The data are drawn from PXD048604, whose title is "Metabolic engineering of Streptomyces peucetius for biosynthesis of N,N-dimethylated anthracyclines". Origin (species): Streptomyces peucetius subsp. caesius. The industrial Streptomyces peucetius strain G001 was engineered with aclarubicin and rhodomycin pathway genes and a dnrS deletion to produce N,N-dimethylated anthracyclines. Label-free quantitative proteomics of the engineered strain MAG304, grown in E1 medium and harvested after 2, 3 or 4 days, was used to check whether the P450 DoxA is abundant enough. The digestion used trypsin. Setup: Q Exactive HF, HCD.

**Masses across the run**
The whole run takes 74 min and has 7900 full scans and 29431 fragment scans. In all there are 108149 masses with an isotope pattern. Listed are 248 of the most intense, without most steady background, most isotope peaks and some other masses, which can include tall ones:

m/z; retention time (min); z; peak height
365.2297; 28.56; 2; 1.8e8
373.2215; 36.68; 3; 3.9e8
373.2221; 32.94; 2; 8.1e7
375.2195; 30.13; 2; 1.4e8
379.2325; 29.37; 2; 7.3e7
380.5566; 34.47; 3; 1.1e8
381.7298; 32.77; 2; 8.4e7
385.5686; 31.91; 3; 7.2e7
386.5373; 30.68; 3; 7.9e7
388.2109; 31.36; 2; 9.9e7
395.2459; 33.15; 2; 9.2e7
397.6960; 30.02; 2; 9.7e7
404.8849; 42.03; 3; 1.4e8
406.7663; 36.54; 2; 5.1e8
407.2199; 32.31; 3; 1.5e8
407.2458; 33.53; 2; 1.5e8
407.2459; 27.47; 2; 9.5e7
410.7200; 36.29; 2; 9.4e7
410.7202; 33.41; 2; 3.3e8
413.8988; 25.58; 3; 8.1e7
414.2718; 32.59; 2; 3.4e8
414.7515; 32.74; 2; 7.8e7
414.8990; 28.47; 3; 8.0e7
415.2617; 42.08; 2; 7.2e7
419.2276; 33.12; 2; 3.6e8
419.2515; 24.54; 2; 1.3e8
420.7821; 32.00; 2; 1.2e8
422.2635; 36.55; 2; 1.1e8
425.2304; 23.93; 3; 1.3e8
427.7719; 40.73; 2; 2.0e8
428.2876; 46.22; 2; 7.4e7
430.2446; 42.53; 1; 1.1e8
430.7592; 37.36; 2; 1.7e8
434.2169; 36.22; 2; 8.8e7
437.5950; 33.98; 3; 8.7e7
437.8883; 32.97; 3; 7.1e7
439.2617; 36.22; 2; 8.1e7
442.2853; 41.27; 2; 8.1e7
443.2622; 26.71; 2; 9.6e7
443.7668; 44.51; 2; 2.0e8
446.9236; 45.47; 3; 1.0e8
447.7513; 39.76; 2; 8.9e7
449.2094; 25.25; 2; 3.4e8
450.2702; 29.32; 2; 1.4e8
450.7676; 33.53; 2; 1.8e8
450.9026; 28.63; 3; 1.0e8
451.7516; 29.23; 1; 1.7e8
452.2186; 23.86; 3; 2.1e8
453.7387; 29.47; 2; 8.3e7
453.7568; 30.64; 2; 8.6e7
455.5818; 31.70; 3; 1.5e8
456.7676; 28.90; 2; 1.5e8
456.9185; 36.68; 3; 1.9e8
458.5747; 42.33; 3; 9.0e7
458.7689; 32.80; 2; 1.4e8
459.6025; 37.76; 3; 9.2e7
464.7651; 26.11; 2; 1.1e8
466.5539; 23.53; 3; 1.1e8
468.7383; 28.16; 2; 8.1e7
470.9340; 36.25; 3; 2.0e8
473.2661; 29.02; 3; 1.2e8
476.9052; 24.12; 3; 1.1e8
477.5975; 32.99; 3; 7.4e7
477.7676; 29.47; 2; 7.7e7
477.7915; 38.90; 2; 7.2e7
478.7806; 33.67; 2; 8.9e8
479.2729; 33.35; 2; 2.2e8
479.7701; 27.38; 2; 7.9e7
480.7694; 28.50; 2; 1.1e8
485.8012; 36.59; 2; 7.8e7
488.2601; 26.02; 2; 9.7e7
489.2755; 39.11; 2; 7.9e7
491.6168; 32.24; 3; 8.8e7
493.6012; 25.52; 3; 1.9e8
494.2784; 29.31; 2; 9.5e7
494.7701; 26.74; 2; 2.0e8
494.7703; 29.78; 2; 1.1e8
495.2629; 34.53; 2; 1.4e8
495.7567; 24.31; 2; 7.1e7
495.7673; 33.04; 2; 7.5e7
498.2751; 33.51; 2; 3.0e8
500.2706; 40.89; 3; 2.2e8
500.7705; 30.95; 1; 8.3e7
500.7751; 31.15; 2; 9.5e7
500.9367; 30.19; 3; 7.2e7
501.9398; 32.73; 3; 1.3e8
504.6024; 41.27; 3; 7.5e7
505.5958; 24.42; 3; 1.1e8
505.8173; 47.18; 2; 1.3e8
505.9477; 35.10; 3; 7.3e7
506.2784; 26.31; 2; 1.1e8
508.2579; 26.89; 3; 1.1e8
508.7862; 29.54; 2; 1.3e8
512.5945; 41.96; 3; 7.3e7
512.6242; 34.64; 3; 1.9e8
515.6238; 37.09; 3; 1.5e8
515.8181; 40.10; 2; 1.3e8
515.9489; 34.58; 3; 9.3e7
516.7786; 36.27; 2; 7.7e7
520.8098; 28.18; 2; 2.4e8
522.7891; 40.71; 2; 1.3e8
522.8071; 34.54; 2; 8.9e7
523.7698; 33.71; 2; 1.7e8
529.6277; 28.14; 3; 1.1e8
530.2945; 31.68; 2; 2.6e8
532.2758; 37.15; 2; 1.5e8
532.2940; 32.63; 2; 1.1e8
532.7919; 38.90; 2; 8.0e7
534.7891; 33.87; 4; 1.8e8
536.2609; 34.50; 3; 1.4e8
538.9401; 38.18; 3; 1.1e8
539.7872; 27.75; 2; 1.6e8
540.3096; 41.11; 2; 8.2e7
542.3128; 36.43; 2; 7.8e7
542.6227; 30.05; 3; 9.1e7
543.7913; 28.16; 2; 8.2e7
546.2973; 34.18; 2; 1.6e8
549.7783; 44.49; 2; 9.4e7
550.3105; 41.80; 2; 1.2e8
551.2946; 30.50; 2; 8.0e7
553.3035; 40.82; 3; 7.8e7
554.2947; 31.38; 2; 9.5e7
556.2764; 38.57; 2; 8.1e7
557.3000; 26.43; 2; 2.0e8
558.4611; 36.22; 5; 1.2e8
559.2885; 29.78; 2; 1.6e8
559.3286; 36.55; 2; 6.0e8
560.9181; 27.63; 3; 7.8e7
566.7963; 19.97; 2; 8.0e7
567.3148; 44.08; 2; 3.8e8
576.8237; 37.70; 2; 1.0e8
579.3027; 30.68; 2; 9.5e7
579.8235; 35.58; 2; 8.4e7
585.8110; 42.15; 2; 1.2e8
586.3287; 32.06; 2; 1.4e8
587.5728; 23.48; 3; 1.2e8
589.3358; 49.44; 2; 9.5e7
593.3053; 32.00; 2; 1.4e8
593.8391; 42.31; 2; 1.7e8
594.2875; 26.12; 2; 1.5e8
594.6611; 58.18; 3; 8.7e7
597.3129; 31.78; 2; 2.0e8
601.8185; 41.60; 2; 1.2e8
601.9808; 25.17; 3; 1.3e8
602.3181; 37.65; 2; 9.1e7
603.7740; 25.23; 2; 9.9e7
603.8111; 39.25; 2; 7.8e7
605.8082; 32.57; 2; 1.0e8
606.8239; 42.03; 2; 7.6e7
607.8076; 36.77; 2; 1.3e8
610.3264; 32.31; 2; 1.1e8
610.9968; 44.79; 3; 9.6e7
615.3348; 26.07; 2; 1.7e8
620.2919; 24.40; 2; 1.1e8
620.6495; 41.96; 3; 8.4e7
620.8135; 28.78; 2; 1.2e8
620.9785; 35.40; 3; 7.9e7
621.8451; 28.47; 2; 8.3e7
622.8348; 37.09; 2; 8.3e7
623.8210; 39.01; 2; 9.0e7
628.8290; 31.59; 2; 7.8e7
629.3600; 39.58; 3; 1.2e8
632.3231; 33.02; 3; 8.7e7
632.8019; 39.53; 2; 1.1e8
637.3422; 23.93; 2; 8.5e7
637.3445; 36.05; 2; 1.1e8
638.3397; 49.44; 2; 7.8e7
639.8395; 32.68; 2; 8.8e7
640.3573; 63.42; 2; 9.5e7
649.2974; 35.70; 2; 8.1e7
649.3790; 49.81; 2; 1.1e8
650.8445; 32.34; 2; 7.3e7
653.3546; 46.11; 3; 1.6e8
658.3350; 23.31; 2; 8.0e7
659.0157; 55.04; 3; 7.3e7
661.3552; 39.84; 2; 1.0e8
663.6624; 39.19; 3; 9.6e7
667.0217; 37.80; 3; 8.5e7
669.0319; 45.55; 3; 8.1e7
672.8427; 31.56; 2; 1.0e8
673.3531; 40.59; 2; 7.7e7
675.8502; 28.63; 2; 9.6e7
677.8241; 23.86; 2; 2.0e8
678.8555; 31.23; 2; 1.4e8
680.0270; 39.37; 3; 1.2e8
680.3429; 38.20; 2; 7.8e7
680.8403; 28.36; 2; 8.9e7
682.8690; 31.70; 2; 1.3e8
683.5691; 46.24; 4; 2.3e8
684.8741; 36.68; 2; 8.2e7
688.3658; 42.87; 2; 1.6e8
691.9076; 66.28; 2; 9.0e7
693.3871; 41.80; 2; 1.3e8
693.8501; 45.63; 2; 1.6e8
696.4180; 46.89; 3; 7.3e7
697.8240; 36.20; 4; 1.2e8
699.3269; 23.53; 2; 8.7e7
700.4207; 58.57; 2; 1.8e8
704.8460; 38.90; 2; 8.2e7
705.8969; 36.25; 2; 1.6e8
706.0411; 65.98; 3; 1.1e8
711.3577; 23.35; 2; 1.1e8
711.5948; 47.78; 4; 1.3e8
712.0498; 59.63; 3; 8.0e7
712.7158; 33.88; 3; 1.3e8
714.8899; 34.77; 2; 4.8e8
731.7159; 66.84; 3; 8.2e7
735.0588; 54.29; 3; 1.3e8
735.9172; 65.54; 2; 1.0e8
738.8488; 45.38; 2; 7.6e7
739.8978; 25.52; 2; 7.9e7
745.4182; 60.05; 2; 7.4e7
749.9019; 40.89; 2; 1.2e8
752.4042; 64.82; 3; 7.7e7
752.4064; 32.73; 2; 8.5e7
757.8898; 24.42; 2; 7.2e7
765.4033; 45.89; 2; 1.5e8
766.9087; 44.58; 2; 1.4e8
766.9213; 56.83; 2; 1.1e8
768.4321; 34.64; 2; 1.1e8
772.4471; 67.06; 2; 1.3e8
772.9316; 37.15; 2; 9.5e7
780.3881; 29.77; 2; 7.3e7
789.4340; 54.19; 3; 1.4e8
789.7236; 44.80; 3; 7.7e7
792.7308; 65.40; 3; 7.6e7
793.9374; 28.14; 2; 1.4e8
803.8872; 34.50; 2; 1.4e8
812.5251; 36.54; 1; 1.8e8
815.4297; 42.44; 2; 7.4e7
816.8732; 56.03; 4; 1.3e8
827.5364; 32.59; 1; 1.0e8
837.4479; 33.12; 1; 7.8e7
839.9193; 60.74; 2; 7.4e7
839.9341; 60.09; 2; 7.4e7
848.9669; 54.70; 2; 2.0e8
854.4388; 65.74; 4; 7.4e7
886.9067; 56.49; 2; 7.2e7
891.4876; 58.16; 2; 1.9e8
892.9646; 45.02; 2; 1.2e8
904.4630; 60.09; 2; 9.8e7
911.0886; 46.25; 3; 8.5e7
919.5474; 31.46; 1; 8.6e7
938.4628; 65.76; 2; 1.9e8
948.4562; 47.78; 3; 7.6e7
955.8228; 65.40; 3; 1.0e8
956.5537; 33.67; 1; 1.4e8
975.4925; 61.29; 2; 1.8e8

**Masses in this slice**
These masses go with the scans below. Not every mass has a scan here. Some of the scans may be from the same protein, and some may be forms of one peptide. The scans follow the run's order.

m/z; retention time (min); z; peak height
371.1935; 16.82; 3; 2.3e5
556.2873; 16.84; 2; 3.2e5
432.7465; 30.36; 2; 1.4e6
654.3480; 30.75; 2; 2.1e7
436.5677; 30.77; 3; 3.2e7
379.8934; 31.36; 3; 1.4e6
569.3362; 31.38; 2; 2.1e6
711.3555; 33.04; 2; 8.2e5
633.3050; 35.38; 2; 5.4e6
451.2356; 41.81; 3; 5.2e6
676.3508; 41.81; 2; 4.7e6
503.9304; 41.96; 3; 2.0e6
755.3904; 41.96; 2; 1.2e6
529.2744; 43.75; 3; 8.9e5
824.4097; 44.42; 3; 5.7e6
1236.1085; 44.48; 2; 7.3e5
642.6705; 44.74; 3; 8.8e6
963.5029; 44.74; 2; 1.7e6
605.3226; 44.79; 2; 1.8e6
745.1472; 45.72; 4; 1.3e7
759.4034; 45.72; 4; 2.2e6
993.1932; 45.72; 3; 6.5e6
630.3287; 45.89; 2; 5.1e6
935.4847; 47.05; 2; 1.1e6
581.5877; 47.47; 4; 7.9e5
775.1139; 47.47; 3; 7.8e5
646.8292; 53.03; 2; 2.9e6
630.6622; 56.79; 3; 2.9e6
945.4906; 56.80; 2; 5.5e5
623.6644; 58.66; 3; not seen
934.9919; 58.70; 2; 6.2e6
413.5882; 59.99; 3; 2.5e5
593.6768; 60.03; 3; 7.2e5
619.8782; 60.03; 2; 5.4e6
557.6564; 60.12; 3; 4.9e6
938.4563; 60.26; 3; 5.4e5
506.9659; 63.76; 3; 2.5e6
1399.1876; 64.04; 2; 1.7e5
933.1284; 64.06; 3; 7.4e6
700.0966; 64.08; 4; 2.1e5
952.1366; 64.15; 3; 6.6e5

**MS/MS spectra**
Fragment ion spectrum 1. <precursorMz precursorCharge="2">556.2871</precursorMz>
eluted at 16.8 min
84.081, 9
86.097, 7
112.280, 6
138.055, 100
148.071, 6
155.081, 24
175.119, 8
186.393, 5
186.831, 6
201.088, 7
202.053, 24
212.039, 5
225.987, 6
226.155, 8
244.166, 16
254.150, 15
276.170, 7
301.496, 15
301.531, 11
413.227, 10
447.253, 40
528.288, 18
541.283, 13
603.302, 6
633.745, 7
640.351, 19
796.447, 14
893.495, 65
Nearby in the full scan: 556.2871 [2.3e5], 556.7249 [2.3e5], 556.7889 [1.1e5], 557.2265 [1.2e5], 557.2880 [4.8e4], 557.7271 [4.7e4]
What it could be:
  AM[Oxidation]PGVVQHTR | 99%
From: Delta-aminolevulinic acid dehydratase (hemB, A0ABY6I9H6)
Assigned peaks:
155.081 b2-CH4SO
175.119 y1
254.150 int(PGV)
276.170 y2
413.227 y3
447.253 y8²⁺
541.283 y4
640.351 y5
796.447 y7
893.495 y8

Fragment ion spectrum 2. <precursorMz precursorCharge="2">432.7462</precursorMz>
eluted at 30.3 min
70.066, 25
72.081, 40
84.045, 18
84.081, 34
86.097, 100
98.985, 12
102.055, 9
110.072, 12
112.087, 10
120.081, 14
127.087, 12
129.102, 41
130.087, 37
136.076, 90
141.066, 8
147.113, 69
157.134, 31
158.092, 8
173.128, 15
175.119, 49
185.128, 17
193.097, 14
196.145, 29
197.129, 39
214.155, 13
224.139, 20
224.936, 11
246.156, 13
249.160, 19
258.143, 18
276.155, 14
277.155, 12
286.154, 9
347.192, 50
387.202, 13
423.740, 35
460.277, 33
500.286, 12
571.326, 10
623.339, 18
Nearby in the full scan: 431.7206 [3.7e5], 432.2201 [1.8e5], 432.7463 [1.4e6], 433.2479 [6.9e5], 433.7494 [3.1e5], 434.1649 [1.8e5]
What it could be:
  QLYLAEK | 99%
Assigned peaks:
84.045 immonium E-H2O
84.081 immonium K-NH3
86.097 immonium L/I
102.055 immonium E
129.102 y1-H2O
130.087 y1-NH3
136.076 immonium Y
147.113 y1
157.134 int(LA-CO)
185.128 int(LA)
214.155 a2
224.139 b2-H2O
249.160 int(LY-CO)
258.143 y2-H2O
276.155 y2
277.155 int(LY)
347.192 y3
387.202 b3-H2O
423.740 p-H2O²⁺
460.277 y4
500.286 b4-H2O
571.326 b5-H2O
623.339 y5

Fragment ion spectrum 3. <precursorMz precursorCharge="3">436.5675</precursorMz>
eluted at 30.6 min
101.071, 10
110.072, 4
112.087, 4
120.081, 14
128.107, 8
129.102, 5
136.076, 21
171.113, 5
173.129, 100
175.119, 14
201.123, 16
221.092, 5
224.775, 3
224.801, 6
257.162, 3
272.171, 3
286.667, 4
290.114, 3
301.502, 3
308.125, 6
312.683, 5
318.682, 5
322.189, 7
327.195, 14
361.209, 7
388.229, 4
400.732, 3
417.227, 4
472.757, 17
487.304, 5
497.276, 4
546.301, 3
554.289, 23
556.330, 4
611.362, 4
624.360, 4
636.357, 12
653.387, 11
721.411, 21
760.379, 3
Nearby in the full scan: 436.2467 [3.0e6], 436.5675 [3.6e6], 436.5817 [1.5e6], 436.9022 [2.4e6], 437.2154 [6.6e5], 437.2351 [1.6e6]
What it could be:
  TVYGSFPGARPR | 99%
From: Delta-aminolevulinic acid dehydratase (hemB, A0ABY6I9H6)
Assigned peaks:
112.087 immonium R-NH3
120.081 immonium F
136.076 immonium Y
173.129 a2
175.119 y1
201.123 b2
221.092 int(YG)
272.171 y2
290.114 int(YGS-H2O)
308.125 int(YGS)
318.682 y6-NH3²⁺
327.195 y6²⁺
400.732 y7²⁺
472.757 y9²⁺
554.289 y10²⁺
556.330 y5
636.357 y6-NH3
653.387 y6

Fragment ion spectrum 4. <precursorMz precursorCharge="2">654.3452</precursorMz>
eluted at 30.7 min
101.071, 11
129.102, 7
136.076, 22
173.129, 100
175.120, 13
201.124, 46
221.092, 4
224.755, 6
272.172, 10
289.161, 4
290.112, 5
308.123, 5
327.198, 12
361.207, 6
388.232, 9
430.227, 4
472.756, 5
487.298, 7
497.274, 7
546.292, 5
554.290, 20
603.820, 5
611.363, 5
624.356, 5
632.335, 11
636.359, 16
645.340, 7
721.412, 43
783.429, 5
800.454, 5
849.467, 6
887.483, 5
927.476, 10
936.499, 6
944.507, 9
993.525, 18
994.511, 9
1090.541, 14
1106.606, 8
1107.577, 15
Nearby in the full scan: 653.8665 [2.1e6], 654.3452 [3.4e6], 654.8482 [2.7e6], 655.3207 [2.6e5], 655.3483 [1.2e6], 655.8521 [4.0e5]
Same neutral mass as scan 3, in a different charge state and at about the same time. Recurring here: that scan's b2, y1, y2, y6²⁺, y9²⁺ and y10²⁺.
What it could be:
  TVYGSFPGARPR | 99%
From: Delta-aminolevulinic acid dehydratase (hemB, A0ABY6I9H6)
Assigned peaks:
136.076 immonium Y
173.129 a2
175.120 y1
201.124 b2
221.092 int(YG)
272.172 y2
290.112 int(YGS-H2O)
308.123 int(YGS)
327.198 y6²⁺
472.756 y9²⁺
554.290 y10²⁺
603.820 y11²⁺
636.359 y6-NH3
645.340 p-H2O²⁺
783.429 y7-NH3
800.454 y7
887.483 y8
927.476 y9-NH3
944.507 y9
1090.541 y10-NH3
1107.577 y10
Probable second peptide in the scan: SLLGSQPHVVNR [z=2] - y2 289.161, y3 388.232, y4 487.298, y5 624.356, y6 721.412, y7 849.467, y8 936.499, y9 993.525, y10 1106.606

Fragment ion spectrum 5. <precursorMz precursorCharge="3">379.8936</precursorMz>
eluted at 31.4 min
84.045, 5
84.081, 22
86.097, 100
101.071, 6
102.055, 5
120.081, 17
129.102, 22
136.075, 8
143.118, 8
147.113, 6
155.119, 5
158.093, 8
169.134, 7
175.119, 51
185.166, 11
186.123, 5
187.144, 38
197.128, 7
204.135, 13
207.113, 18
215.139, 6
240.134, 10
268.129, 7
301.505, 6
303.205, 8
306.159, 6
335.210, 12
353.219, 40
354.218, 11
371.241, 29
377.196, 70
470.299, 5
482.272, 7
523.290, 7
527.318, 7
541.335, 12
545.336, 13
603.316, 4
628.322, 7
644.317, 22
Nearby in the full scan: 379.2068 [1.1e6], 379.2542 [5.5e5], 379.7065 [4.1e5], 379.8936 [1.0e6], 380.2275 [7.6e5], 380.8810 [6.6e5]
What it could be:
  KLLDAPEPVR | 90%
Assigned peaks:
84.045 immonium E-H2O
84.081 immonium K-NH3
86.097 immonium L/I
102.055 immonium E
158.093 y1-NH3
169.134 b3-H2O²⁺
175.119 y1
186.123 y3²⁺
354.218 y3-NH3
371.241 y3
470.299 b4
482.272 y4-H2O
541.335 b5

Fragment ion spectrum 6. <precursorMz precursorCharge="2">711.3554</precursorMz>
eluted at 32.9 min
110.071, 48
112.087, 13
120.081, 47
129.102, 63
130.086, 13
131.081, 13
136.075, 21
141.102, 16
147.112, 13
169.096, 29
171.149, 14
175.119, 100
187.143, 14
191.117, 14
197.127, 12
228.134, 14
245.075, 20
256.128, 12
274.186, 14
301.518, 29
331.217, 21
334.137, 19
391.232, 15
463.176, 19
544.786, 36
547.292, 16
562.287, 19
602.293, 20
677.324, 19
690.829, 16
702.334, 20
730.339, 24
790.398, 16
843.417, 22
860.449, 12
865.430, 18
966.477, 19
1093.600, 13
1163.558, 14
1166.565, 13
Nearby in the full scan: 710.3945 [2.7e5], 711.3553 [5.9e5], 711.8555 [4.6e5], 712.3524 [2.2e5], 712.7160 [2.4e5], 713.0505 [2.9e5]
What it could be:
  FADEVIAESERR | 99%
From: Lysine--tRNA ligase (lysS, A0ABY6I9K9)
Assigned peaks:
112.087 immonium R-NH3
120.081 immonium F
175.119 y1
191.117 a2
331.217 y2
334.137 b3
463.176 b4
544.786 y9²⁺
547.292 y4
602.293 y10²⁺
702.334 p-H2O²⁺
730.339 y6-NH3
843.417 y7-NH3
860.449 y7

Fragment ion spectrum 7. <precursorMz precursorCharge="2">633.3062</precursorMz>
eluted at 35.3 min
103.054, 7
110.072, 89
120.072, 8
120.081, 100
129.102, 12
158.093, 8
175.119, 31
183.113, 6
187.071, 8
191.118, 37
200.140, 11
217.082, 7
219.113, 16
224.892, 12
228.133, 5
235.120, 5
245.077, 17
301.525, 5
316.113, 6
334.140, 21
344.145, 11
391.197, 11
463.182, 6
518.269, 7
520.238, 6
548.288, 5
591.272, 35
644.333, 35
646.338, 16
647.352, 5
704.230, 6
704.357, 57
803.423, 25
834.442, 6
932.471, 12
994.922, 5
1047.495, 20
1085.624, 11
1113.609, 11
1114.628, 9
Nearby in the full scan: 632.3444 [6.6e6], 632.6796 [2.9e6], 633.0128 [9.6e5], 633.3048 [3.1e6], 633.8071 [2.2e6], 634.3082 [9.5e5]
Relative to scan 6, the neutral mass is about 156.10 Da lighter. Shared peaks include scan 6's b3, b4 and y1. Moved by the same mass: that scan's y4 to 391.197 (y3 here), y7 to 704.357 (y6 here).
What it could be:
  FADEVIAESER | 99%
From: Lysine--tRNA ligase (lysS, A0ABY6I9K9)
Assigned peaks:
120.081 immonium F
158.093 y1-NH3
175.119 y1
187.071 int(AD)
191.118 a2
217.082 int(ES)
219.113 b2
245.077 int(DE)
316.113 int(ADE)
334.140 b3
344.145 int(DEV)
391.197 y3
463.182 b4
520.238 y4
591.272 y5
704.357 y6
803.423 y7
932.471 y8
1047.495 y9

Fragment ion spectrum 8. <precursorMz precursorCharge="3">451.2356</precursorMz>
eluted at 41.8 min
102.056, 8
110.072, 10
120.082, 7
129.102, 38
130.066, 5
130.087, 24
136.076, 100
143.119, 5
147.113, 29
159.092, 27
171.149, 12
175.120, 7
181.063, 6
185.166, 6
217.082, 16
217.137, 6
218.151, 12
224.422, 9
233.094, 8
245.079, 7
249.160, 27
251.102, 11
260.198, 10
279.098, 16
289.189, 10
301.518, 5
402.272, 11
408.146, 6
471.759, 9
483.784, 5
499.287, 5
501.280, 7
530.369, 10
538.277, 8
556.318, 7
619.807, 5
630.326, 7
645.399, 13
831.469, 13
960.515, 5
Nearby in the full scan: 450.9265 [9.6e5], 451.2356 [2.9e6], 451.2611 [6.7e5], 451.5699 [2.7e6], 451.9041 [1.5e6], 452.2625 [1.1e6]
What it could be:
  LYDEWDKLAAK | 99%
From: Lysine--tRNA ligase (lysS, A0ABY6I9K9)
Assigned peaks:
102.056 immonium E
129.102 y1-H2O
130.087 y1-NH3
136.076 immonium Y
147.113 y1
159.092 immonium W
217.082 int(DE-CO)
218.151 y2
245.079 int(DE)
249.160 a2
251.102 int(YD-CO)
279.098 int(YD)
289.189 y3
402.272 y4
471.759 y8-H2O²⁺
530.369 y5
538.277 y9²⁺
619.807 y10²⁺
645.399 y6
831.469 y7
960.515 y8

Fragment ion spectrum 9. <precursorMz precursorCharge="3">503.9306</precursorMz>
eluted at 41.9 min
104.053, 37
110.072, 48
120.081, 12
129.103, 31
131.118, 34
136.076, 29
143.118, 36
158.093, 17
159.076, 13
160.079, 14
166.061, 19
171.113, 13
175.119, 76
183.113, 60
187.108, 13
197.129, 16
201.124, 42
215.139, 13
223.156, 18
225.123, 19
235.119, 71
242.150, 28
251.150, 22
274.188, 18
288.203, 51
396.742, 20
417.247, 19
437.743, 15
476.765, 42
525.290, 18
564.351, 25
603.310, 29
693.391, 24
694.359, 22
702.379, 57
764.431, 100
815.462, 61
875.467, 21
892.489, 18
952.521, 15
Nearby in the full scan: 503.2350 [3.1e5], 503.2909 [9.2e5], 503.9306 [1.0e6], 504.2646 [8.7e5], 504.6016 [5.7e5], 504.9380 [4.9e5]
What it could be:
  EVMTPHLVADEIR | 99%
From: Lysine--tRNA ligase (lysS, A0ABY6I9K9)
Assigned peaks:
104.053 immonium M
110.072 immonium H
143.118 int(VA-CO)
158.093 y1-NH3
171.113 int(VA)
175.119 y1
201.124 a2
223.156 int(HL-CO)
235.119 int(PH)
251.150 int(HL)
288.203 y2
417.247 y3
476.765 y8²⁺
525.290 y9²⁺
603.310 y5
702.379 y6
815.462 y7
952.521 y8
Probable second peptide in the scan: IQAEYLLR [z=2] - b2 242.150, y4 564.351, y5 693.391, y6 764.431, y7 892.489

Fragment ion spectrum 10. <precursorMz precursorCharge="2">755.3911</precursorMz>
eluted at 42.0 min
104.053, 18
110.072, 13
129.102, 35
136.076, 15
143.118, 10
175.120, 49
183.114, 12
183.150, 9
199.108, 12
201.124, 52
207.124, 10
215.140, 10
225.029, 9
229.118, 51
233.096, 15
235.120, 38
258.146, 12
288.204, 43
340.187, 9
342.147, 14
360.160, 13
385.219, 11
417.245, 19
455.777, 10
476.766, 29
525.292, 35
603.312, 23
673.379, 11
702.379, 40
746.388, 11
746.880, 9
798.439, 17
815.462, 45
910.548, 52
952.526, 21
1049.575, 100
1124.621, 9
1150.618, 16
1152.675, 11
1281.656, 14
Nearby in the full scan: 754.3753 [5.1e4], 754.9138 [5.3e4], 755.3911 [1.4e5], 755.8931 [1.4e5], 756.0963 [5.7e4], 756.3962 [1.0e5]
Same neutral mass as scan 9, at another charge and at about the same time. The peaks in common include scan 9's y2, y3, y5, y6, y7, y8, y8²⁺ and y9²⁺.
What it could be:
  EVMTPHLVADEIR | 99%
From: Lysine--tRNA ligase (lysS, A0ABY6I9K9)
Assigned peaks:
104.053 immonium M
110.072 immonium H
175.120 y1
199.108 int(TP)
201.124 a2
207.124 int(PH-CO)
229.118 b2
233.096 int(MT)
235.120 int(PH)
288.204 y2
342.147 b3-H2O
360.160 b3
417.245 y3
476.766 y8²⁺
525.292 y9²⁺
603.312 y5
702.379 y6
746.388 p-H2O²⁺
746.880 p-NH3²⁺
798.439 y7-NH3
815.462 y7
952.526 y8
1049.575 y9
1150.618 y10
1281.656 y11

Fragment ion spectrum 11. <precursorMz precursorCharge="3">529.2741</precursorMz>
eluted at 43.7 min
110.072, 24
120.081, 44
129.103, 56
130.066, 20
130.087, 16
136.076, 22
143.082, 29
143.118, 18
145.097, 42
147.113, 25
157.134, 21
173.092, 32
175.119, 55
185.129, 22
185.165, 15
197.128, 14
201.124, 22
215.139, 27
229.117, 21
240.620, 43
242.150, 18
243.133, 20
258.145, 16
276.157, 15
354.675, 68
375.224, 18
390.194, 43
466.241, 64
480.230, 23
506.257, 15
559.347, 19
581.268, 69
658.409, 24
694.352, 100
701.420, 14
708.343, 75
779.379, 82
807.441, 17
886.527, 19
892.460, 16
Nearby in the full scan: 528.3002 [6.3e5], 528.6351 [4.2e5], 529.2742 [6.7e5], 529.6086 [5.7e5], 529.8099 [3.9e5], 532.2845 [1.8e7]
What it could be:
  HRADIDAILDQYR | 99%
From: Lysine--tRNA ligase (lysS, A0ABY6I9K9)
Assigned peaks:
110.072 immonium H
136.076 immonium Y
157.134 int(AI-CO)
175.119 y1
185.129 int(AI)
201.124 int(DI-CO)
229.117 int(DI)
240.620 b4²⁺
276.157 b2-H2O
354.675 b6²⁺
390.194 b7²⁺
466.241 y3
480.230 b4
581.268 y4
694.352 y5
708.343 b6
779.379 b7
807.441 y6
892.460 b8

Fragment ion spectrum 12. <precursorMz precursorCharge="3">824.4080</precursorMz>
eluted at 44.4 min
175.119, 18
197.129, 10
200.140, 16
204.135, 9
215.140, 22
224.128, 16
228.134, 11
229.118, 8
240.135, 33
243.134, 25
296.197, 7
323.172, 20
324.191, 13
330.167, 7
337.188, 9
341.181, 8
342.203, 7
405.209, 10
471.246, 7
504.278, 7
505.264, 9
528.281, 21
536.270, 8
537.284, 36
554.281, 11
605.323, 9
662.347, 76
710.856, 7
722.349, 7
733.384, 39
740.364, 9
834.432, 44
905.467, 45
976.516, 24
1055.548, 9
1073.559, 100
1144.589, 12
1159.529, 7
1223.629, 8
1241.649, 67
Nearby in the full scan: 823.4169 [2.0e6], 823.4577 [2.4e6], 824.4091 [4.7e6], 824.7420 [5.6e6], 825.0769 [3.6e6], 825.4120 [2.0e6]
What it could be:
  ELVETWSEQGAPAPAATAGTVTER | 99%
Assigned peaks:
175.119 y1
215.140 a2
229.118 int(VE)
240.135 int(APA)
243.134 b2
324.191 b3-H2O
330.167 int(VET)
337.188 int(APAP)
341.181 int(PAAT)
342.203 b3
405.209 y3
471.246 b4
504.278 y4
528.281 y11-H2O²⁺
537.284 y11²⁺
554.281 b5-H2O
605.323 y5
662.347 y6
733.384 y7
740.364 b6-H2O
834.432 y8
905.467 y9
1055.548 y11-H2O
1073.559 y11
1144.589 y12
1159.529 b10
1223.629 y13-H2O
1241.649 y13

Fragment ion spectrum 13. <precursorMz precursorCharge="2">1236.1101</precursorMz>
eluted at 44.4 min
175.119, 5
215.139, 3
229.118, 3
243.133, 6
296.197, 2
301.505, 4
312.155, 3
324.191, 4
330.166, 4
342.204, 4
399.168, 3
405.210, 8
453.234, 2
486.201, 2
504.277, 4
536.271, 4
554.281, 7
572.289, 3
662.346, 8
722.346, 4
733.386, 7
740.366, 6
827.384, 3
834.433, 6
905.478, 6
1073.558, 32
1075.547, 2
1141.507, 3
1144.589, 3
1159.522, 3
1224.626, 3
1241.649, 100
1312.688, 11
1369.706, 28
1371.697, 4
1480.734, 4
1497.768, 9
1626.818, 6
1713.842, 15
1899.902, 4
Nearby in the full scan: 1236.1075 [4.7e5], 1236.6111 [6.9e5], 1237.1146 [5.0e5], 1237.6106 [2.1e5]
The same neutral mass as scan 12, in a different charge state and at about the same time. Shared peaks include scan 12's y4, y6, y7, y8, y9, y11, y12 and y13.
What it could be:
  ELVETWSEQGAPAPAATAGTVTER | 99%
Assigned peaks:
175.119 y1
215.139 a2
229.118 int(VE)
243.133 b2
312.155 int(VET-H2O)
324.191 b3-H2O
330.166 int(VET)
342.204 b3
405.210 y3
453.234 b4-H2O
504.277 y4
554.281 b5-H2O
572.289 b5
662.346 y6
733.386 y7
740.366 b6-H2O
827.384 b7-H2O
834.433 y8
905.478 y9
1073.558 y11
1141.507 b10-H2O
1144.589 y12
1159.522 b10
1224.626 y13-NH3
1241.649 y13
1312.688 y14
1369.706 y15
1480.734 y16-NH3
1497.768 y16
1626.818 y17
1713.842 y18
1899.902 y19

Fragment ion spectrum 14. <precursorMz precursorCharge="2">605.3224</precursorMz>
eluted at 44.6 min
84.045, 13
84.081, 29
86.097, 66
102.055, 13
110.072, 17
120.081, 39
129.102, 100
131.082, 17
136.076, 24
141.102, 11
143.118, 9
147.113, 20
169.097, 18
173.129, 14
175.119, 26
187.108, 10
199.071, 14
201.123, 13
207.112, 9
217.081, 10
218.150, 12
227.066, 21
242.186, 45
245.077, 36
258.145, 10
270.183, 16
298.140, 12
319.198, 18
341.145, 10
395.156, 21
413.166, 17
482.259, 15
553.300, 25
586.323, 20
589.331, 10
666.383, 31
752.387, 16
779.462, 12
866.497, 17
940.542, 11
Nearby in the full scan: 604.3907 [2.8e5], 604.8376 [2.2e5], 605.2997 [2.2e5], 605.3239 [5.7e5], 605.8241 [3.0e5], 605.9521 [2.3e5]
What it could be:
  EDVSILAYTAK | 99%
From: Delta-aminolevulinic acid dehydratase (hemB, A0ABY6I9H6)
Assigned peaks:
84.045 immonium E-H2O
84.081 immonium K-NH3
86.097 immonium L/I
102.055 a1
129.102 y1-H2O
136.076 immonium Y
147.113 y1
169.097 int(VS-H2O)
187.108 int(VS)
201.123 y2-NH3
217.081 a2
218.150 y2
227.066 b2-H2O
245.077 b2
319.198 y3
413.166 b4-H2O
482.259 y4
553.300 y5
666.383 y6
779.462 y7
866.497 y8

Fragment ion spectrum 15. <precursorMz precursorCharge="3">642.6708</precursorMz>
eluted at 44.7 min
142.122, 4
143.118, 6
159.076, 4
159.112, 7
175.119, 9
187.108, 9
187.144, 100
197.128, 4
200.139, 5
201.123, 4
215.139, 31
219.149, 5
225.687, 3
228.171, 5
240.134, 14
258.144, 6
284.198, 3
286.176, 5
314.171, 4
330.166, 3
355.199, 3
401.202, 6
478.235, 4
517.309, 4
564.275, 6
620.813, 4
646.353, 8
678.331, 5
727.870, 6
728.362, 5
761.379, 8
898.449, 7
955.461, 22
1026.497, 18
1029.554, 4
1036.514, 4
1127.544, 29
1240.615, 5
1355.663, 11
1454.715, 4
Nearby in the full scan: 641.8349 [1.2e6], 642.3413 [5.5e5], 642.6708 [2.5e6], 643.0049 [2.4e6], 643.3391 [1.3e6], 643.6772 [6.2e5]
What it could be:
  TLASVVDITAGHDEQTIR | 99%
From: Lysine--tRNA ligase (lysS, A0ABY6I9K9)
Assigned peaks:
159.076 int(AS)
159.112 int(SV-CO)
175.119 y1
187.108 int(SV)
187.144 a2
197.128 b2-H2O
215.139 b2
240.134 int(ASV-H2O)
258.144 int(ASV)
286.176 b3
314.171 int(VVD)
330.166 int(DIT)
355.199 b4-H2O
401.202 int(SVVD)
478.235 y8²⁺
517.309 y4
564.275 y10²⁺
620.813 y11²⁺
646.353 y5
678.331 y12²⁺
727.870 y13²⁺
761.379 y6
955.461 y8
1026.497 y9
1127.544 y10
1355.663 y12
1454.715 y13

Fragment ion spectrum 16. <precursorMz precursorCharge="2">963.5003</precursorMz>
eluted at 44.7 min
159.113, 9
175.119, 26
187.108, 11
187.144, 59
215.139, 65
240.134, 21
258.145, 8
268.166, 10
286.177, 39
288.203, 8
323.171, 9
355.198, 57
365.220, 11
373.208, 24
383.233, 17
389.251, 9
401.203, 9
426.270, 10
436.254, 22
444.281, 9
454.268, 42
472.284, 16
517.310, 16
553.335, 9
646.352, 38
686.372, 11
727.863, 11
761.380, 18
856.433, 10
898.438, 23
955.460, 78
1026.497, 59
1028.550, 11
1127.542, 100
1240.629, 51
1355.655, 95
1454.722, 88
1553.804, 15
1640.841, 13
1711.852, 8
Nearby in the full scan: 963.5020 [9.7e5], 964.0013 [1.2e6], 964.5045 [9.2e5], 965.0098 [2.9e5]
The same neutral mass as scan 15, in a different charge state and at about the same time. Recurring here: that scan's y5, y6, y8, y9, y10, y12, y13 and y13²⁺.
What it could be:
  TLASVVDITAGHDEQTIR | 99%
From: Lysine--tRNA ligase (lysS, A0ABY6I9K9)
Assigned peaks:
159.113 int(SV-CO)
175.119 y1
187.108 int(SV)
187.144 a2
215.139 b2
240.134 int(ASV-H2O)
258.145 int(ASV)
268.166 b3-H2O
286.177 b3
288.203 y2
355.198 b4-H2O
373.208 b4
389.251 y3
401.203 int(SVVD)
454.268 b5-H2O
517.310 y4
553.335 b6-H2O
646.352 y5
686.372 b7
727.863 y13²⁺
761.380 y6
856.433 y16²⁺
898.438 y7
955.460 y8
1026.497 y9
1127.542 y10
1240.629 y11
1355.655 y12
1454.722 y13
1553.804 y14
1711.852 y16

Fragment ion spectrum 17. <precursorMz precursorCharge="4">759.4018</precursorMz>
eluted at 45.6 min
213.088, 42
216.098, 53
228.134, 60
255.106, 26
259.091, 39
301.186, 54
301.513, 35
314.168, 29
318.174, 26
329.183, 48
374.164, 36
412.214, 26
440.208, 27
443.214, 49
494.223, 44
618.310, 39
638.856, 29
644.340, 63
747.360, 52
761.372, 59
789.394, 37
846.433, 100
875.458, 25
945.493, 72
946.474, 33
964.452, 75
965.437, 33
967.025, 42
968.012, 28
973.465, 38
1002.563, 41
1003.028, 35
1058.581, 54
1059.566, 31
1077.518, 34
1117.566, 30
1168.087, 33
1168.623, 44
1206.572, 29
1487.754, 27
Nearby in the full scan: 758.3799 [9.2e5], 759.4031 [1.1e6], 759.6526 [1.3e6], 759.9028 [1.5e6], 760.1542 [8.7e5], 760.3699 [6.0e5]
What it could be:
  GSQTGGIVTTEAPIHVSNVQLVVEK[Carbamidomethyl]DGNK | 30%
  GSQTGGIVTTEAPIHVSNVQLVVEKD[Carbamidomethyl]GNK | 5%
Positional isomers that this scan does not fully resolve.
Assigned peaks under the best match:
216.098 int(TGG)
228.134 int(GGI)
255.106 b3-H2O
318.174 y3
329.183 int(TGGI)
374.164 b4
618.310 y5
747.360 y6
846.433 y7
875.458 b18²⁺
945.493 y8
967.025 y17²⁺
1002.563 y18²⁺
1058.581 y9
1168.623 y10-H2O

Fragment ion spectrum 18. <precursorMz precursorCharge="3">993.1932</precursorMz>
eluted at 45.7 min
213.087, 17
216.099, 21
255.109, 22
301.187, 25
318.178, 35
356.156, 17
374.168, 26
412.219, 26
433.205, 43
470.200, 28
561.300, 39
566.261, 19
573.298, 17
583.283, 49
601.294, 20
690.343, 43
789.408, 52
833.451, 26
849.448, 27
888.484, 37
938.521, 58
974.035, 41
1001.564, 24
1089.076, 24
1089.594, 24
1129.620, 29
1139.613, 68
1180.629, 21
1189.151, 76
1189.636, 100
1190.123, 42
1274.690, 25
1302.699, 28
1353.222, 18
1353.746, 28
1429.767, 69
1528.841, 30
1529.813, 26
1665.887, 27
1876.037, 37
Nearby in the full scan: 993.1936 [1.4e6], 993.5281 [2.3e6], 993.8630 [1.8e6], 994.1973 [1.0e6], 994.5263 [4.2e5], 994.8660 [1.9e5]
What it could be:
  GSQTGGIVTTEAPIHVSNVQLVVEKDGNK | 99%
Assigned peaks:
216.099 int(SQ)
255.109 b3-H2O
318.178 y3
356.156 b4-H2O
374.168 b4
433.205 y4
470.200 b6-H2O
561.300 y5
573.298 a7
583.283 b7-H2O
601.294 b7
690.343 y6
789.408 y7
833.451 y15²⁺
888.484 y8
938.521 y17²⁺
974.035 y18²⁺
1001.564 y9
1089.076 y20²⁺
1129.620 y10
1139.613 y21²⁺
1180.629 y22-NH3²⁺
1189.151 y22²⁺
1302.699 y25²⁺
1353.222 y26²⁺
1429.767 y13
1528.841 y14
1665.887 y15
1876.037 y17

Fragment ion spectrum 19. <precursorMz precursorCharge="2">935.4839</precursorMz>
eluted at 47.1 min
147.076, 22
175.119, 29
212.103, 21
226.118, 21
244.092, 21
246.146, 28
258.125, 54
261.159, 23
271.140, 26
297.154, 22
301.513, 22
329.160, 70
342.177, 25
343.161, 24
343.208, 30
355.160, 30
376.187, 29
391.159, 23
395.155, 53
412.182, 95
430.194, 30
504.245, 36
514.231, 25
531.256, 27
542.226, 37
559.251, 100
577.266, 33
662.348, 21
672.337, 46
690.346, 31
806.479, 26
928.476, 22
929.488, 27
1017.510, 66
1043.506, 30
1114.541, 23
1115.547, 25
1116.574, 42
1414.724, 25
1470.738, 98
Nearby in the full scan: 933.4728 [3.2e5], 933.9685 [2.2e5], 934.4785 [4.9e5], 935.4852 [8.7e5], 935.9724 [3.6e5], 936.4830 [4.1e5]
What it could be:
  AAQALADLADSGPAAEAVAR picked at isotope +2 | 80%
Assigned peaks:
175.119 y1
271.140 b3
342.177 b4
928.476 y10
1043.506 y11
1114.541 y12
1115.547 y12 M+1

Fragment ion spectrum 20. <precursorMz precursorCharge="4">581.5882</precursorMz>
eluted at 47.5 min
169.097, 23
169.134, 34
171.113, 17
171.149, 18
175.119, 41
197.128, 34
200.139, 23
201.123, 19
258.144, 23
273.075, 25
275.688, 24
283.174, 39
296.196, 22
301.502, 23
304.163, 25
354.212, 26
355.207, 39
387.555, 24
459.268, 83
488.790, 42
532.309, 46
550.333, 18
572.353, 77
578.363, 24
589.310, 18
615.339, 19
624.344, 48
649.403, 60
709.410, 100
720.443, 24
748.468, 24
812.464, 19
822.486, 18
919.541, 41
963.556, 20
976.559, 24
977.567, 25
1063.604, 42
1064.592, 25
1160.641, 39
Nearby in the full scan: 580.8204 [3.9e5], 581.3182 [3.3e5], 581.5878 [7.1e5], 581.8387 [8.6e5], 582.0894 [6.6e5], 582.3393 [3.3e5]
What it could be:
  APGKPVVVASGLSPSGPIHLGNLR | 99%
From: Lysine--tRNA ligase (lysS, A0ABY6I9K9)
Assigned peaks:
169.097 b2
169.134 int(PV-CO)
171.113 int(VA)
175.119 y1
197.128 int(PV)
201.123 int(LS)
258.144 int(VAS)
283.174 int(PGK)
296.196 int(PVV)
354.212 b4
355.207 y6²⁺
387.555 y11³⁺
459.268 y4
488.790 y9²⁺
532.309 y10²⁺
550.333 b6
572.353 y5
578.363 int(PGKPVV)
589.310 int(PSGPIH)
615.339 y12-H2O²⁺
624.344 y12²⁺
649.403 b7
709.410 y6
748.468 b8
822.486 y7
919.541 y8
963.556 b11
976.559 y9
977.567 y9 M+1
1063.604 y10
1160.641 y11

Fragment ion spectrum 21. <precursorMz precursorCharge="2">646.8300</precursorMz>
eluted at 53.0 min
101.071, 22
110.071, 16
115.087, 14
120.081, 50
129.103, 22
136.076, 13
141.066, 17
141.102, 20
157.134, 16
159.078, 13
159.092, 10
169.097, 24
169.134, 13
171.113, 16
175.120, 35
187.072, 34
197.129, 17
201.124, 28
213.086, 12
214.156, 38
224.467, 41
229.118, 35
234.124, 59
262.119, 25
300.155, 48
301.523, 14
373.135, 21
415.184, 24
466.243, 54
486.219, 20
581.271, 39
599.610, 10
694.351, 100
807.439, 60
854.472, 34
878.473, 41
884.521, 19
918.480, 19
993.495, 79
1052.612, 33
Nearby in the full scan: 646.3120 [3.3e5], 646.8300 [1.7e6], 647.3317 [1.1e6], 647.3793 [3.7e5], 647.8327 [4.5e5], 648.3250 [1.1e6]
Relative to scan 11, the neutral mass is about 293.16 Da lighter. The peaks in common include scan 11's y1, y3, y4, y5 and y6. Shifted by that mass: that scan's b4 to 187.072 (b2 here), b6 to 415.184 (b4 here), b7 to 486.219 (b5 here).
What it could be:
  ADIDAILDQYR | 99%
From: Lysine--tRNA ligase (lysS, A0ABY6I9K9)
Assigned peaks:
101.071 immonium Q
136.076 immonium Y
159.078 a2
175.120 y1
187.072 b2
201.124 int(DI-CO)
229.118 int(DI)
300.155 b3
415.184 b4
466.243 y3
486.219 b5
581.271 y4
694.351 y5
807.439 y6
878.473 y7
993.495 y8

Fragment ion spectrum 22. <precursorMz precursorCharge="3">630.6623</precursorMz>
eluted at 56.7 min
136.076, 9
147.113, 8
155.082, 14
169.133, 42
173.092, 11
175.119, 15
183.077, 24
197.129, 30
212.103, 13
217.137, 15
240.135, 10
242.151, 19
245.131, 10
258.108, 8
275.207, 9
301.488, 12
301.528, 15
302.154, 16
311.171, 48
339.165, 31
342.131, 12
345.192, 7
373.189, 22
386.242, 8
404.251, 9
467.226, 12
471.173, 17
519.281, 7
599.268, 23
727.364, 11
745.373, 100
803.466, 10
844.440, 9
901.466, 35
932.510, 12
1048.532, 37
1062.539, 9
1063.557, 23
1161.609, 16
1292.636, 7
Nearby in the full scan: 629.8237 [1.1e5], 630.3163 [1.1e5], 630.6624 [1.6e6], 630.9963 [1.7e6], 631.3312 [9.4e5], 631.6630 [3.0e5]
What it could be:
  EAGVAGIMLFGVPEDEKK | 99%
From: Delta-aminolevulinic acid dehydratase (hemB, A0ABY6I9H6)
Assigned peaks:
147.113 y1
169.133 int(VP-CO)
173.092 a2
183.077 b2-H2O
197.129 int(VP)
217.137 int(IM-CO)
242.151 int(AGI)
245.131 int(IM)
258.108 b3
275.207 y2
302.154 int(GIM)
339.165 b4-H2O
342.131 int(PED)
373.189 y6²⁺
386.242 y3-H2O
404.251 y3
467.226 b6-H2O
471.173 int(PEDE)
519.281 y4
599.268 int(PEDEK)
727.364 y6-H2O
745.373 y6
844.440 y7
901.466 y8
1048.532 y9
1161.609 y10
1292.636 y11

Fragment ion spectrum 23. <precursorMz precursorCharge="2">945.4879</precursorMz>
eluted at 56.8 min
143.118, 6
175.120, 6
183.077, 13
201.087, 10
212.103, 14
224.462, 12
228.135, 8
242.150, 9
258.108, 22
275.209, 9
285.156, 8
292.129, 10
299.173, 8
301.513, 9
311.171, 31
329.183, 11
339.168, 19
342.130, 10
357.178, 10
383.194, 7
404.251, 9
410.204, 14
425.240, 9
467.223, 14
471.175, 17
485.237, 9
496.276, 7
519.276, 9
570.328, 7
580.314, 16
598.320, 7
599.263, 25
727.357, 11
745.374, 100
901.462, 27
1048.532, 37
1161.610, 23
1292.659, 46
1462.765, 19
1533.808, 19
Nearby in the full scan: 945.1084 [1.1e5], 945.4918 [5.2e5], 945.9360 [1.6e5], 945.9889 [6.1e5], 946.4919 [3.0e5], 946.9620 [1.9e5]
The same neutral mass as scan 22, in a different charge state and at about the same time. Shared peaks include that scan's y2, y3, y4, y6, y8, y9, y10 and y11.
What it could be:
  EAGVAGIMLFGVPEDEKK | 99%
From: Delta-aminolevulinic acid dehydratase (hemB, A0ABY6I9H6)
Assigned peaks:
183.077 b2-H2O
201.087 b2
228.135 int(AGV)
242.150 int(AGI)
258.108 b3
275.209 y2
285.156 int(GVAG)
299.173 int(AGVA)
329.183 a4
339.168 b4-H2O
342.130 int(PED)
357.178 b4
383.194 int(GVPE)
404.251 y3
410.204 b5-H2O
467.223 b6-H2O
471.175 int(PEDE)
485.237 b6
519.276 y4
570.328 a7
580.314 b7-H2O
598.320 b7
599.263 int(PEDEK)
727.357 y6-H2O
745.374 y6
901.462 y8
1048.532 y9
1161.610 y10
1292.659 y11
1462.765 y13
1533.808 y14

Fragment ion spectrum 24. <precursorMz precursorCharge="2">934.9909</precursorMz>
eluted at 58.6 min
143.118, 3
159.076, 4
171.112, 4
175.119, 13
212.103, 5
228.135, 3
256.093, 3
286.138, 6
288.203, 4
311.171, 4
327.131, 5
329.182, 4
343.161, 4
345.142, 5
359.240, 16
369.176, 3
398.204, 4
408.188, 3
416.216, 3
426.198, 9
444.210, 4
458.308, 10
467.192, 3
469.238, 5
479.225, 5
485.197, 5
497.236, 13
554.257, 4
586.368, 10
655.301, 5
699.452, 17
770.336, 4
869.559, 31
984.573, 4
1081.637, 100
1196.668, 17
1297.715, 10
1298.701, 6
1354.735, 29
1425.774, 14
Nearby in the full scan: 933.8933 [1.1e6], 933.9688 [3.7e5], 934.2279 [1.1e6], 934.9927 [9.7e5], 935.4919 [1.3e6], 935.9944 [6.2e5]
What it could be:
  DGLGTAGTDPDGILQVAIR | 99%
From: Delta-aminolevulinic acid dehydratase (hemB, A0ABY6I9H6)
Assigned peaks:
143.118 int(GL-CO)
159.076 int(GT)
171.112 int(GL)
175.119 y1
228.135 int(QV)
286.138 b3
288.203 y2
329.182 int(GLGT)
343.161 b4
345.142 int(AGTD)
359.240 y3
416.216 a5
426.198 b5-H2O
444.210 b5
458.308 y4
497.236 b6-H2O
554.257 b7-H2O
586.368 y5
655.301 b8-H2O
699.452 y6
770.336 b9-H2O
869.559 y8
1081.637 y10
1196.668 y11
1297.715 y12
1354.735 y13
1425.774 y14

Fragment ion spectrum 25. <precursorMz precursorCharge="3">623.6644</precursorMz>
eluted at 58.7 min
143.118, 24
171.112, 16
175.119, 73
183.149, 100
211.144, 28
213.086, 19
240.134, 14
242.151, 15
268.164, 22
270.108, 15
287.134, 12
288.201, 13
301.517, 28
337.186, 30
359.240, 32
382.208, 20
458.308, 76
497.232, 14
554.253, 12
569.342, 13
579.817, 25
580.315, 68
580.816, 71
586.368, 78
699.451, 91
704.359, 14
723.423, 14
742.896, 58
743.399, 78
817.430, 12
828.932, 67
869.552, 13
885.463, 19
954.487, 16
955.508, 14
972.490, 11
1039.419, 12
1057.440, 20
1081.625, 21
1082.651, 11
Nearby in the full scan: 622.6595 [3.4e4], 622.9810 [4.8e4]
The same neutral mass as scan 24, in a different charge state and at about the same time. Recurring here: that scan's y1, y2, y3, y4, y5, y6, y8 and y10.
What it could be:
  DGLGTAGTDPDGILQVAIR | 99%
From: Delta-aminolevulinic acid dehydratase (hemB, A0ABY6I9H6)
Assigned peaks:
175.119 y1
270.108 int(PDG)
287.134 int(GTAG)
288.201 y2
359.240 y3
458.308 y4
497.232 b6-H2O
554.253 b7-H2O
569.342 y5-NH3
586.368 y5
699.451 y6
869.552 y8
1039.419 b12-H2O
1057.440 b12
1081.625 y10

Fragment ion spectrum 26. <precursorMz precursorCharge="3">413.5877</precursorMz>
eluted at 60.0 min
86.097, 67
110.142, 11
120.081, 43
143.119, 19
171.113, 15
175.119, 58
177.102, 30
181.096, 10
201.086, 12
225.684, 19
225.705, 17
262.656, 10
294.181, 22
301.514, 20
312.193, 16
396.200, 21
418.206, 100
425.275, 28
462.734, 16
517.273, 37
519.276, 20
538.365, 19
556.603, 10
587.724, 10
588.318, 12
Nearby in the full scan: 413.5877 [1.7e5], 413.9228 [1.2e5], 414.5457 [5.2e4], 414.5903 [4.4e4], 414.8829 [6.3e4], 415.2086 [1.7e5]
What it could be:
  LPTLLLAVGADR | 99%
From: Lysine--tRNA ligase (lysS, A0ABY6I9K9)
Assigned peaks:
86.097 immonium L/I
143.119 int(AV-CO)
171.113 int(AV)
175.119 y1
181.096 y3²⁺
294.181 b3-H2O
312.193 b3
418.206 y4
425.275 b4
517.273 y5
538.365 b5
588.318 y6

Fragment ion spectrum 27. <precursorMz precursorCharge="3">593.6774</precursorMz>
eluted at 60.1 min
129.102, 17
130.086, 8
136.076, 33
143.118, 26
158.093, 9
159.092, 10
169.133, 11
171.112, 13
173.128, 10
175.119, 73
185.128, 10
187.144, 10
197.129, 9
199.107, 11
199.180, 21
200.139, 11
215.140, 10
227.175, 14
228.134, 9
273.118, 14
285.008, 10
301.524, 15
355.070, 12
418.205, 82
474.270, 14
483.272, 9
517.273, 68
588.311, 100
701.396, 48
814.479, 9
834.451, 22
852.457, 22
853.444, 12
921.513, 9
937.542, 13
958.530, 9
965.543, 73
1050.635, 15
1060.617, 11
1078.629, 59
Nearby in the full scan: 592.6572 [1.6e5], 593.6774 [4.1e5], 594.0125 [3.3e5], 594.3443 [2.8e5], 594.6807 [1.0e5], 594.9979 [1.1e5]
Relative to scan 26, the neutral mass is about 540.27 Da heavier. The peaks in common include scan 26's y1, y4, y5 and y6. Moved by the same mass: scan 26's b3 to 852.457 (b8 here), b4 to 965.543 (b9 here), b5 to 1078.629 (b10 here).
What it could be:
  ETGPRLPTLLLAVGADR | 90%
From: Lysine--tRNA ligase (lysS, A0ABY6I9K9)
Assigned peaks:
143.118 int(AV-CO)
158.093 y1-NH3
171.112 int(AV)
175.119 y1
185.128 int(LA)
187.144 int(TL-CO)
197.129 int(TL-H2O)
199.107 int(PT)
199.180 int(LL-CO)
215.140 int(TL)
227.175 int(LL)
228.134 int(AVG)
273.118 y2-NH3
418.205 y4
474.270 b9-H2O²⁺
483.272 b9²⁺
517.273 y5
588.311 y6
701.396 y7
814.479 y8
834.451 b8-H2O
852.457 b8
937.542 a9
965.543 b9
1050.635 a10
1060.617 b10-H2O
1078.629 b10

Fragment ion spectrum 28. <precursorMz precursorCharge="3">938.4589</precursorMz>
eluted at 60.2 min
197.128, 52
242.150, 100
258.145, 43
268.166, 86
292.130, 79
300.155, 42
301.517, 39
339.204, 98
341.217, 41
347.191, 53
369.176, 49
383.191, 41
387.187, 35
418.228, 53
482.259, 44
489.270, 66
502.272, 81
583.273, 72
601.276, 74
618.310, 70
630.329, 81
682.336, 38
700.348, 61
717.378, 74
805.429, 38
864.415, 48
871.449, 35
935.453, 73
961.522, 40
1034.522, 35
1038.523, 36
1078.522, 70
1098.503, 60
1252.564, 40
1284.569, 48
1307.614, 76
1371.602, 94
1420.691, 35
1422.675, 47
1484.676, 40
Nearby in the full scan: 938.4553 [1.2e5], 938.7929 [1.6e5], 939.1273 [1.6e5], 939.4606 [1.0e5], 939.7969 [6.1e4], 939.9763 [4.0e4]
What it could be:
  VAESVDVPVAAYQISGEYAM[Oxidation]VEAAAEK | 99%
From: Delta-aminolevulinic acid dehydratase (hemB, A0ABY6I9H6)
Assigned peaks:
197.128 int(VP)
242.150 int(QI)
258.145 y2-H2O
268.166 int(PVA)
292.130 int(YQ)
300.155 b3
339.204 int(PVAA)
347.191 y3
369.176 b4-H2O
387.187 b4
418.228 y4
489.270 y5
583.273 b6-H2O
601.276 b6
618.310 y6
682.336 b7-H2O
700.348 b7
717.378 y7
864.415 y8
871.449 y9-CH4SO
935.453 y9
1098.503 y10
1284.569 y12
1371.602 y13
1420.691 y14-CH4SO
1484.676 y14

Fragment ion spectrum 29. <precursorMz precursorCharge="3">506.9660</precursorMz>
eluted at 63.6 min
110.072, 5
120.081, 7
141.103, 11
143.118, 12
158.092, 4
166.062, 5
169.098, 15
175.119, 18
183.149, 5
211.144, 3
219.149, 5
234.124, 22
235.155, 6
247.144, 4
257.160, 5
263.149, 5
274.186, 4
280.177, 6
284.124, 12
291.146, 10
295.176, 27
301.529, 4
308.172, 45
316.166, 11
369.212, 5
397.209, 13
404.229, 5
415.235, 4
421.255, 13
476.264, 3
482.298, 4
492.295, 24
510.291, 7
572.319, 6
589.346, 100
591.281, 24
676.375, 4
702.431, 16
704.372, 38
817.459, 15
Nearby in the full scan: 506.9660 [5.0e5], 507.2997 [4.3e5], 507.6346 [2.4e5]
What it could be:
  [Carbamidomethyl]-LHPADLILPAFVR | 55%
  LH[Carbamidomethyl]PADLILPAFVR | 20%
Positional isomers that this scan does not fully resolve.
From: Delta-aminolevulinic acid dehydratase (hemB, A0ABY6I9H6), if the peptide is right
Assigned peaks under the best match:
110.072 immonium H
120.081 immonium F
141.103 int(PA-CO)
143.118 a1
158.092 y1-NH3
169.098 int(PA)
175.119 y1
183.149 int(LP-CO)
211.144 int(LP)
219.149 int(FV-CO)
247.144 int(FV)
257.160 y2-NH3
274.186 y2
280.177 a2
284.124 int(PAD)
295.176 y5²⁺
308.172 b2
316.166 int(PAF)
397.209 int(PADL)
404.229 y3-NH3
415.235 int(PAFV)
421.255 y3
476.264 b4
492.295 y4
510.291 int(PADLI)
572.319 y5-NH3
589.346 y5
591.281 b5
676.375 a6
702.431 y6
704.372 b6
817.459 b7

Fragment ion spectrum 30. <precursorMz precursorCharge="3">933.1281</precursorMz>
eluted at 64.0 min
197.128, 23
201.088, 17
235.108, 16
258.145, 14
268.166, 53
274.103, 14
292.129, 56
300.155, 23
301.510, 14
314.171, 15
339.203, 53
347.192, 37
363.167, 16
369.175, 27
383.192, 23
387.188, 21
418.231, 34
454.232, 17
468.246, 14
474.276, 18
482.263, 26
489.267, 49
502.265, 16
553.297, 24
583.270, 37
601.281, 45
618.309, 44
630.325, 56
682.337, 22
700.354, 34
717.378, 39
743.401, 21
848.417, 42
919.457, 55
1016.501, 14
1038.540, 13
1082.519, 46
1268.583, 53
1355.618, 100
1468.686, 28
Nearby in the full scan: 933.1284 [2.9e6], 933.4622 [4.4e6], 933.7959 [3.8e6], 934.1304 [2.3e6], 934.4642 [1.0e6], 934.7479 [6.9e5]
Compared with scan 28, the neutral mass is about 15.99 Da lighter. The peaks in common include scan 28's b4, b6, b7, y3, y4, y5, y6 and y7. Moved by the same mass: that scan's y8 to 848.417, y9 to 919.457, y10 to 1082.519, y12 to 1268.583, y13 to 1355.618.
What it could be:
  VAESVDVPVAAYQISGEYAMVEAAAEK | 99%
From: Delta-aminolevulinic acid dehydratase (hemB, A0ABY6I9H6)
Assigned peaks:
197.128 int(VP)
201.088 int(AE)
235.108 int(AY)
258.145 y2-H2O
268.166 int(PVA)
274.103 int(SGE)
292.129 int(YQ)
300.155 b3
314.171 int(VDV)
339.203 int(PVAA)
347.192 y3
363.167 int(AYQ)
369.175 b4-H2O
387.188 b4
418.231 y4
468.246 b5-H2O
489.267 y5
502.265 int(PVAAY)
583.270 b6-H2O
601.281 b6
618.309 y6
630.325 int(PVAAYQ)
682.337 b7-H2O
700.354 b7
717.378 y7
848.417 y8
919.457 y9
1038.540 b11
1082.519 y10
1268.583 y12
1355.618 y13
1468.686 y14

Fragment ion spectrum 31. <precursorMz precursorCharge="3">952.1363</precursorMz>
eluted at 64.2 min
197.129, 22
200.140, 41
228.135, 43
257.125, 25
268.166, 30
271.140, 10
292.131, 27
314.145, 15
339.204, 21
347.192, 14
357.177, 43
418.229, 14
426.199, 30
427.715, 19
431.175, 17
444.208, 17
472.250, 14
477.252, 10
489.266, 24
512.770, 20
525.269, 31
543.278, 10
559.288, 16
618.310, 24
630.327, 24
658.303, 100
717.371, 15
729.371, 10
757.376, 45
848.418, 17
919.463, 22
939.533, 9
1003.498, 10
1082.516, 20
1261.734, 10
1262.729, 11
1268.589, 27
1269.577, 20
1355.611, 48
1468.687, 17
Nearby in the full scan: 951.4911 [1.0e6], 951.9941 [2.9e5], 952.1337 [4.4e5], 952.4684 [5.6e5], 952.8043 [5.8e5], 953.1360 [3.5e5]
Against scan 30, this peptide measures about 57.02 Da heavier. Recurring here: scan 30's y6, y7, y8, y9, y10, y12, y13 and y14. Shifted by that mass: scan 30's b3 to 357.177, b4 to 444.208, b6 to 658.303, b7 to 757.376.
What it could be:
  [Carbamidomethyl]-VAESVDVPVAAYQISGEYAMVEAAAEK | 75%
From: Delta-aminolevulinic acid dehydratase (hemB, A0ABY6I9H6), if the peptide is right
Assigned peaks:
197.129 int(VP)
200.140 a2
228.135 b2
268.166 int(PVA)
292.131 int(YQ)
339.204 int(PVAA)
347.192 y3
357.177 b3
418.229 y4
426.199 b4-H2O
431.175 int(ESVD)
444.208 b4
489.266 y5
525.269 b5-H2O
543.278 b5
618.310 y6
630.327 int(PVAAYQ)
658.303 b6
717.371 y7
757.376 b7
848.418 y8
919.463 y9
1082.516 y10
1268.589 y12
1355.611 y13
1468.687 y14

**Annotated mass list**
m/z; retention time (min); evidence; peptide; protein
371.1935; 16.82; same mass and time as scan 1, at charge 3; AM[Oxidation]PGVVQHTR; hemB
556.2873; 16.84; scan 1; AM[Oxidation]PGVVQHTR; hemB
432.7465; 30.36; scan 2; QLYLAEK; -
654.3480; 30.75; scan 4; TVYGSFPGARPR; hemB
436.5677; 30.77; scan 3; TVYGSFPGARPR; hemB
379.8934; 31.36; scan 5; KLLDAPEPVR; -
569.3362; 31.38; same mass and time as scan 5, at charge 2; KLLDAPEPVR; -
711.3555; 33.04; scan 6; FADEVIAESERR; lysS
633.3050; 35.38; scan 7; FADEVIAESER; lysS
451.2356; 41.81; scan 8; LYDEWDKLAAK; lysS
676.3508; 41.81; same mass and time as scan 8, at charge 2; LYDEWDKLAAK; lysS
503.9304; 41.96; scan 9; EVMTPHLVADEIR; lysS
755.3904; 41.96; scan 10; EVMTPHLVADEIR; lysS
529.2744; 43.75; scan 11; HRADIDAILDQYR; lysS
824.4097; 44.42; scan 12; ELVETWSEQGAPAPAATAGTVTER; -
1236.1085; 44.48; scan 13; ELVETWSEQGAPAPAATAGTVTER; -
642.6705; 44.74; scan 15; TLASVVDITAGHDEQTIR; lysS
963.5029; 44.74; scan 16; TLASVVDITAGHDEQTIR; lysS
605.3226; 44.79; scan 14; EDVSILAYTAK; hemB
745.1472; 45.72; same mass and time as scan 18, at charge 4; GSQTGGIVTTEAPIHVSNVQLVVEKDGNK; -
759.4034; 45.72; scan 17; GSQTGGIVTTEAPIHVSNVQLVVEK[Carbamidomethyl]DGNK (only a guess); -
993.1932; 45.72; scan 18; GSQTGGIVTTEAPIHVSNVQLVVEKDGNK; -
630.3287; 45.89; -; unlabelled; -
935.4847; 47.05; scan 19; AAQALADLADSGPAAEAVAR picked at isotope +2 (uncertain); -
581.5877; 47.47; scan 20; APGKPVVVASGLSPSGPIHLGNLR; lysS
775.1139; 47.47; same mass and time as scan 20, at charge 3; APGKPVVVASGLSPSGPIHLGNLR; lysS
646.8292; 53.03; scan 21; ADIDAILDQYR; lysS
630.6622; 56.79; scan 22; EAGVAGIMLFGVPEDEKK; hemB
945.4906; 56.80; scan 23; EAGVAGIMLFGVPEDEKK; hemB
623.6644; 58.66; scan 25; DGLGTAGTDPDGILQVAIR; hemB
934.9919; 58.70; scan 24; DGLGTAGTDPDGILQVAIR; hemB
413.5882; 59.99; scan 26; LPTLLLAVGADR; lysS
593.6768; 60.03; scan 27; ETGPRLPTLLLAVGADR; lysS
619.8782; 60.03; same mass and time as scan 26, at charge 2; LPTLLLAVGADR; lysS
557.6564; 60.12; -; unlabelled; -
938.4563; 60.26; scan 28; VAESVDVPVAAYQISGEYAM[Oxidation]VEAAAEK; hemB
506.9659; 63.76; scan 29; [Carbamidomethyl]-LHPADLILPAFVR (uncertain); hemB, if the peptide is right
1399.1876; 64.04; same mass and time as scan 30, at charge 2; VAESVDVPVAAYQISGEYAMVEAAAEK; hemB
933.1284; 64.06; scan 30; VAESVDVPVAAYQISGEYAMVEAAAEK; hemB
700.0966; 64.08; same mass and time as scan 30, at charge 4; VAESVDVPVAAYQISGEYAMVEAAAEK; hemB
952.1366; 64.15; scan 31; [Carbamidomethyl]-VAESVDVPVAAYQISGEYAMVEAAAEK (uncertain); hemB, if the peptide is right

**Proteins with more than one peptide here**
- Scans 1, 3, 4, 14, 22, 23, 24, 25, 28 and 30: 6 peptides of Delta-aminolevulinic acid dehydratase (hemB, A0ABY6I9H6). These scans cover residues 2-13, 53-62, 74-110, 193-203 and 267-293 of its 333 residues. Scans 29 and 31 may belong here too.
- Scans 6, 7, 8, 9, 10, 11, 15, 16, 20, 21, 26 and 27: 10 peptides of Lysine--tRNA ligase (lysS, A0ABY6I9K9). These scans cover residues 17-65, 162-174, 372-382, 418-435 and 554-570 of its 577 residues.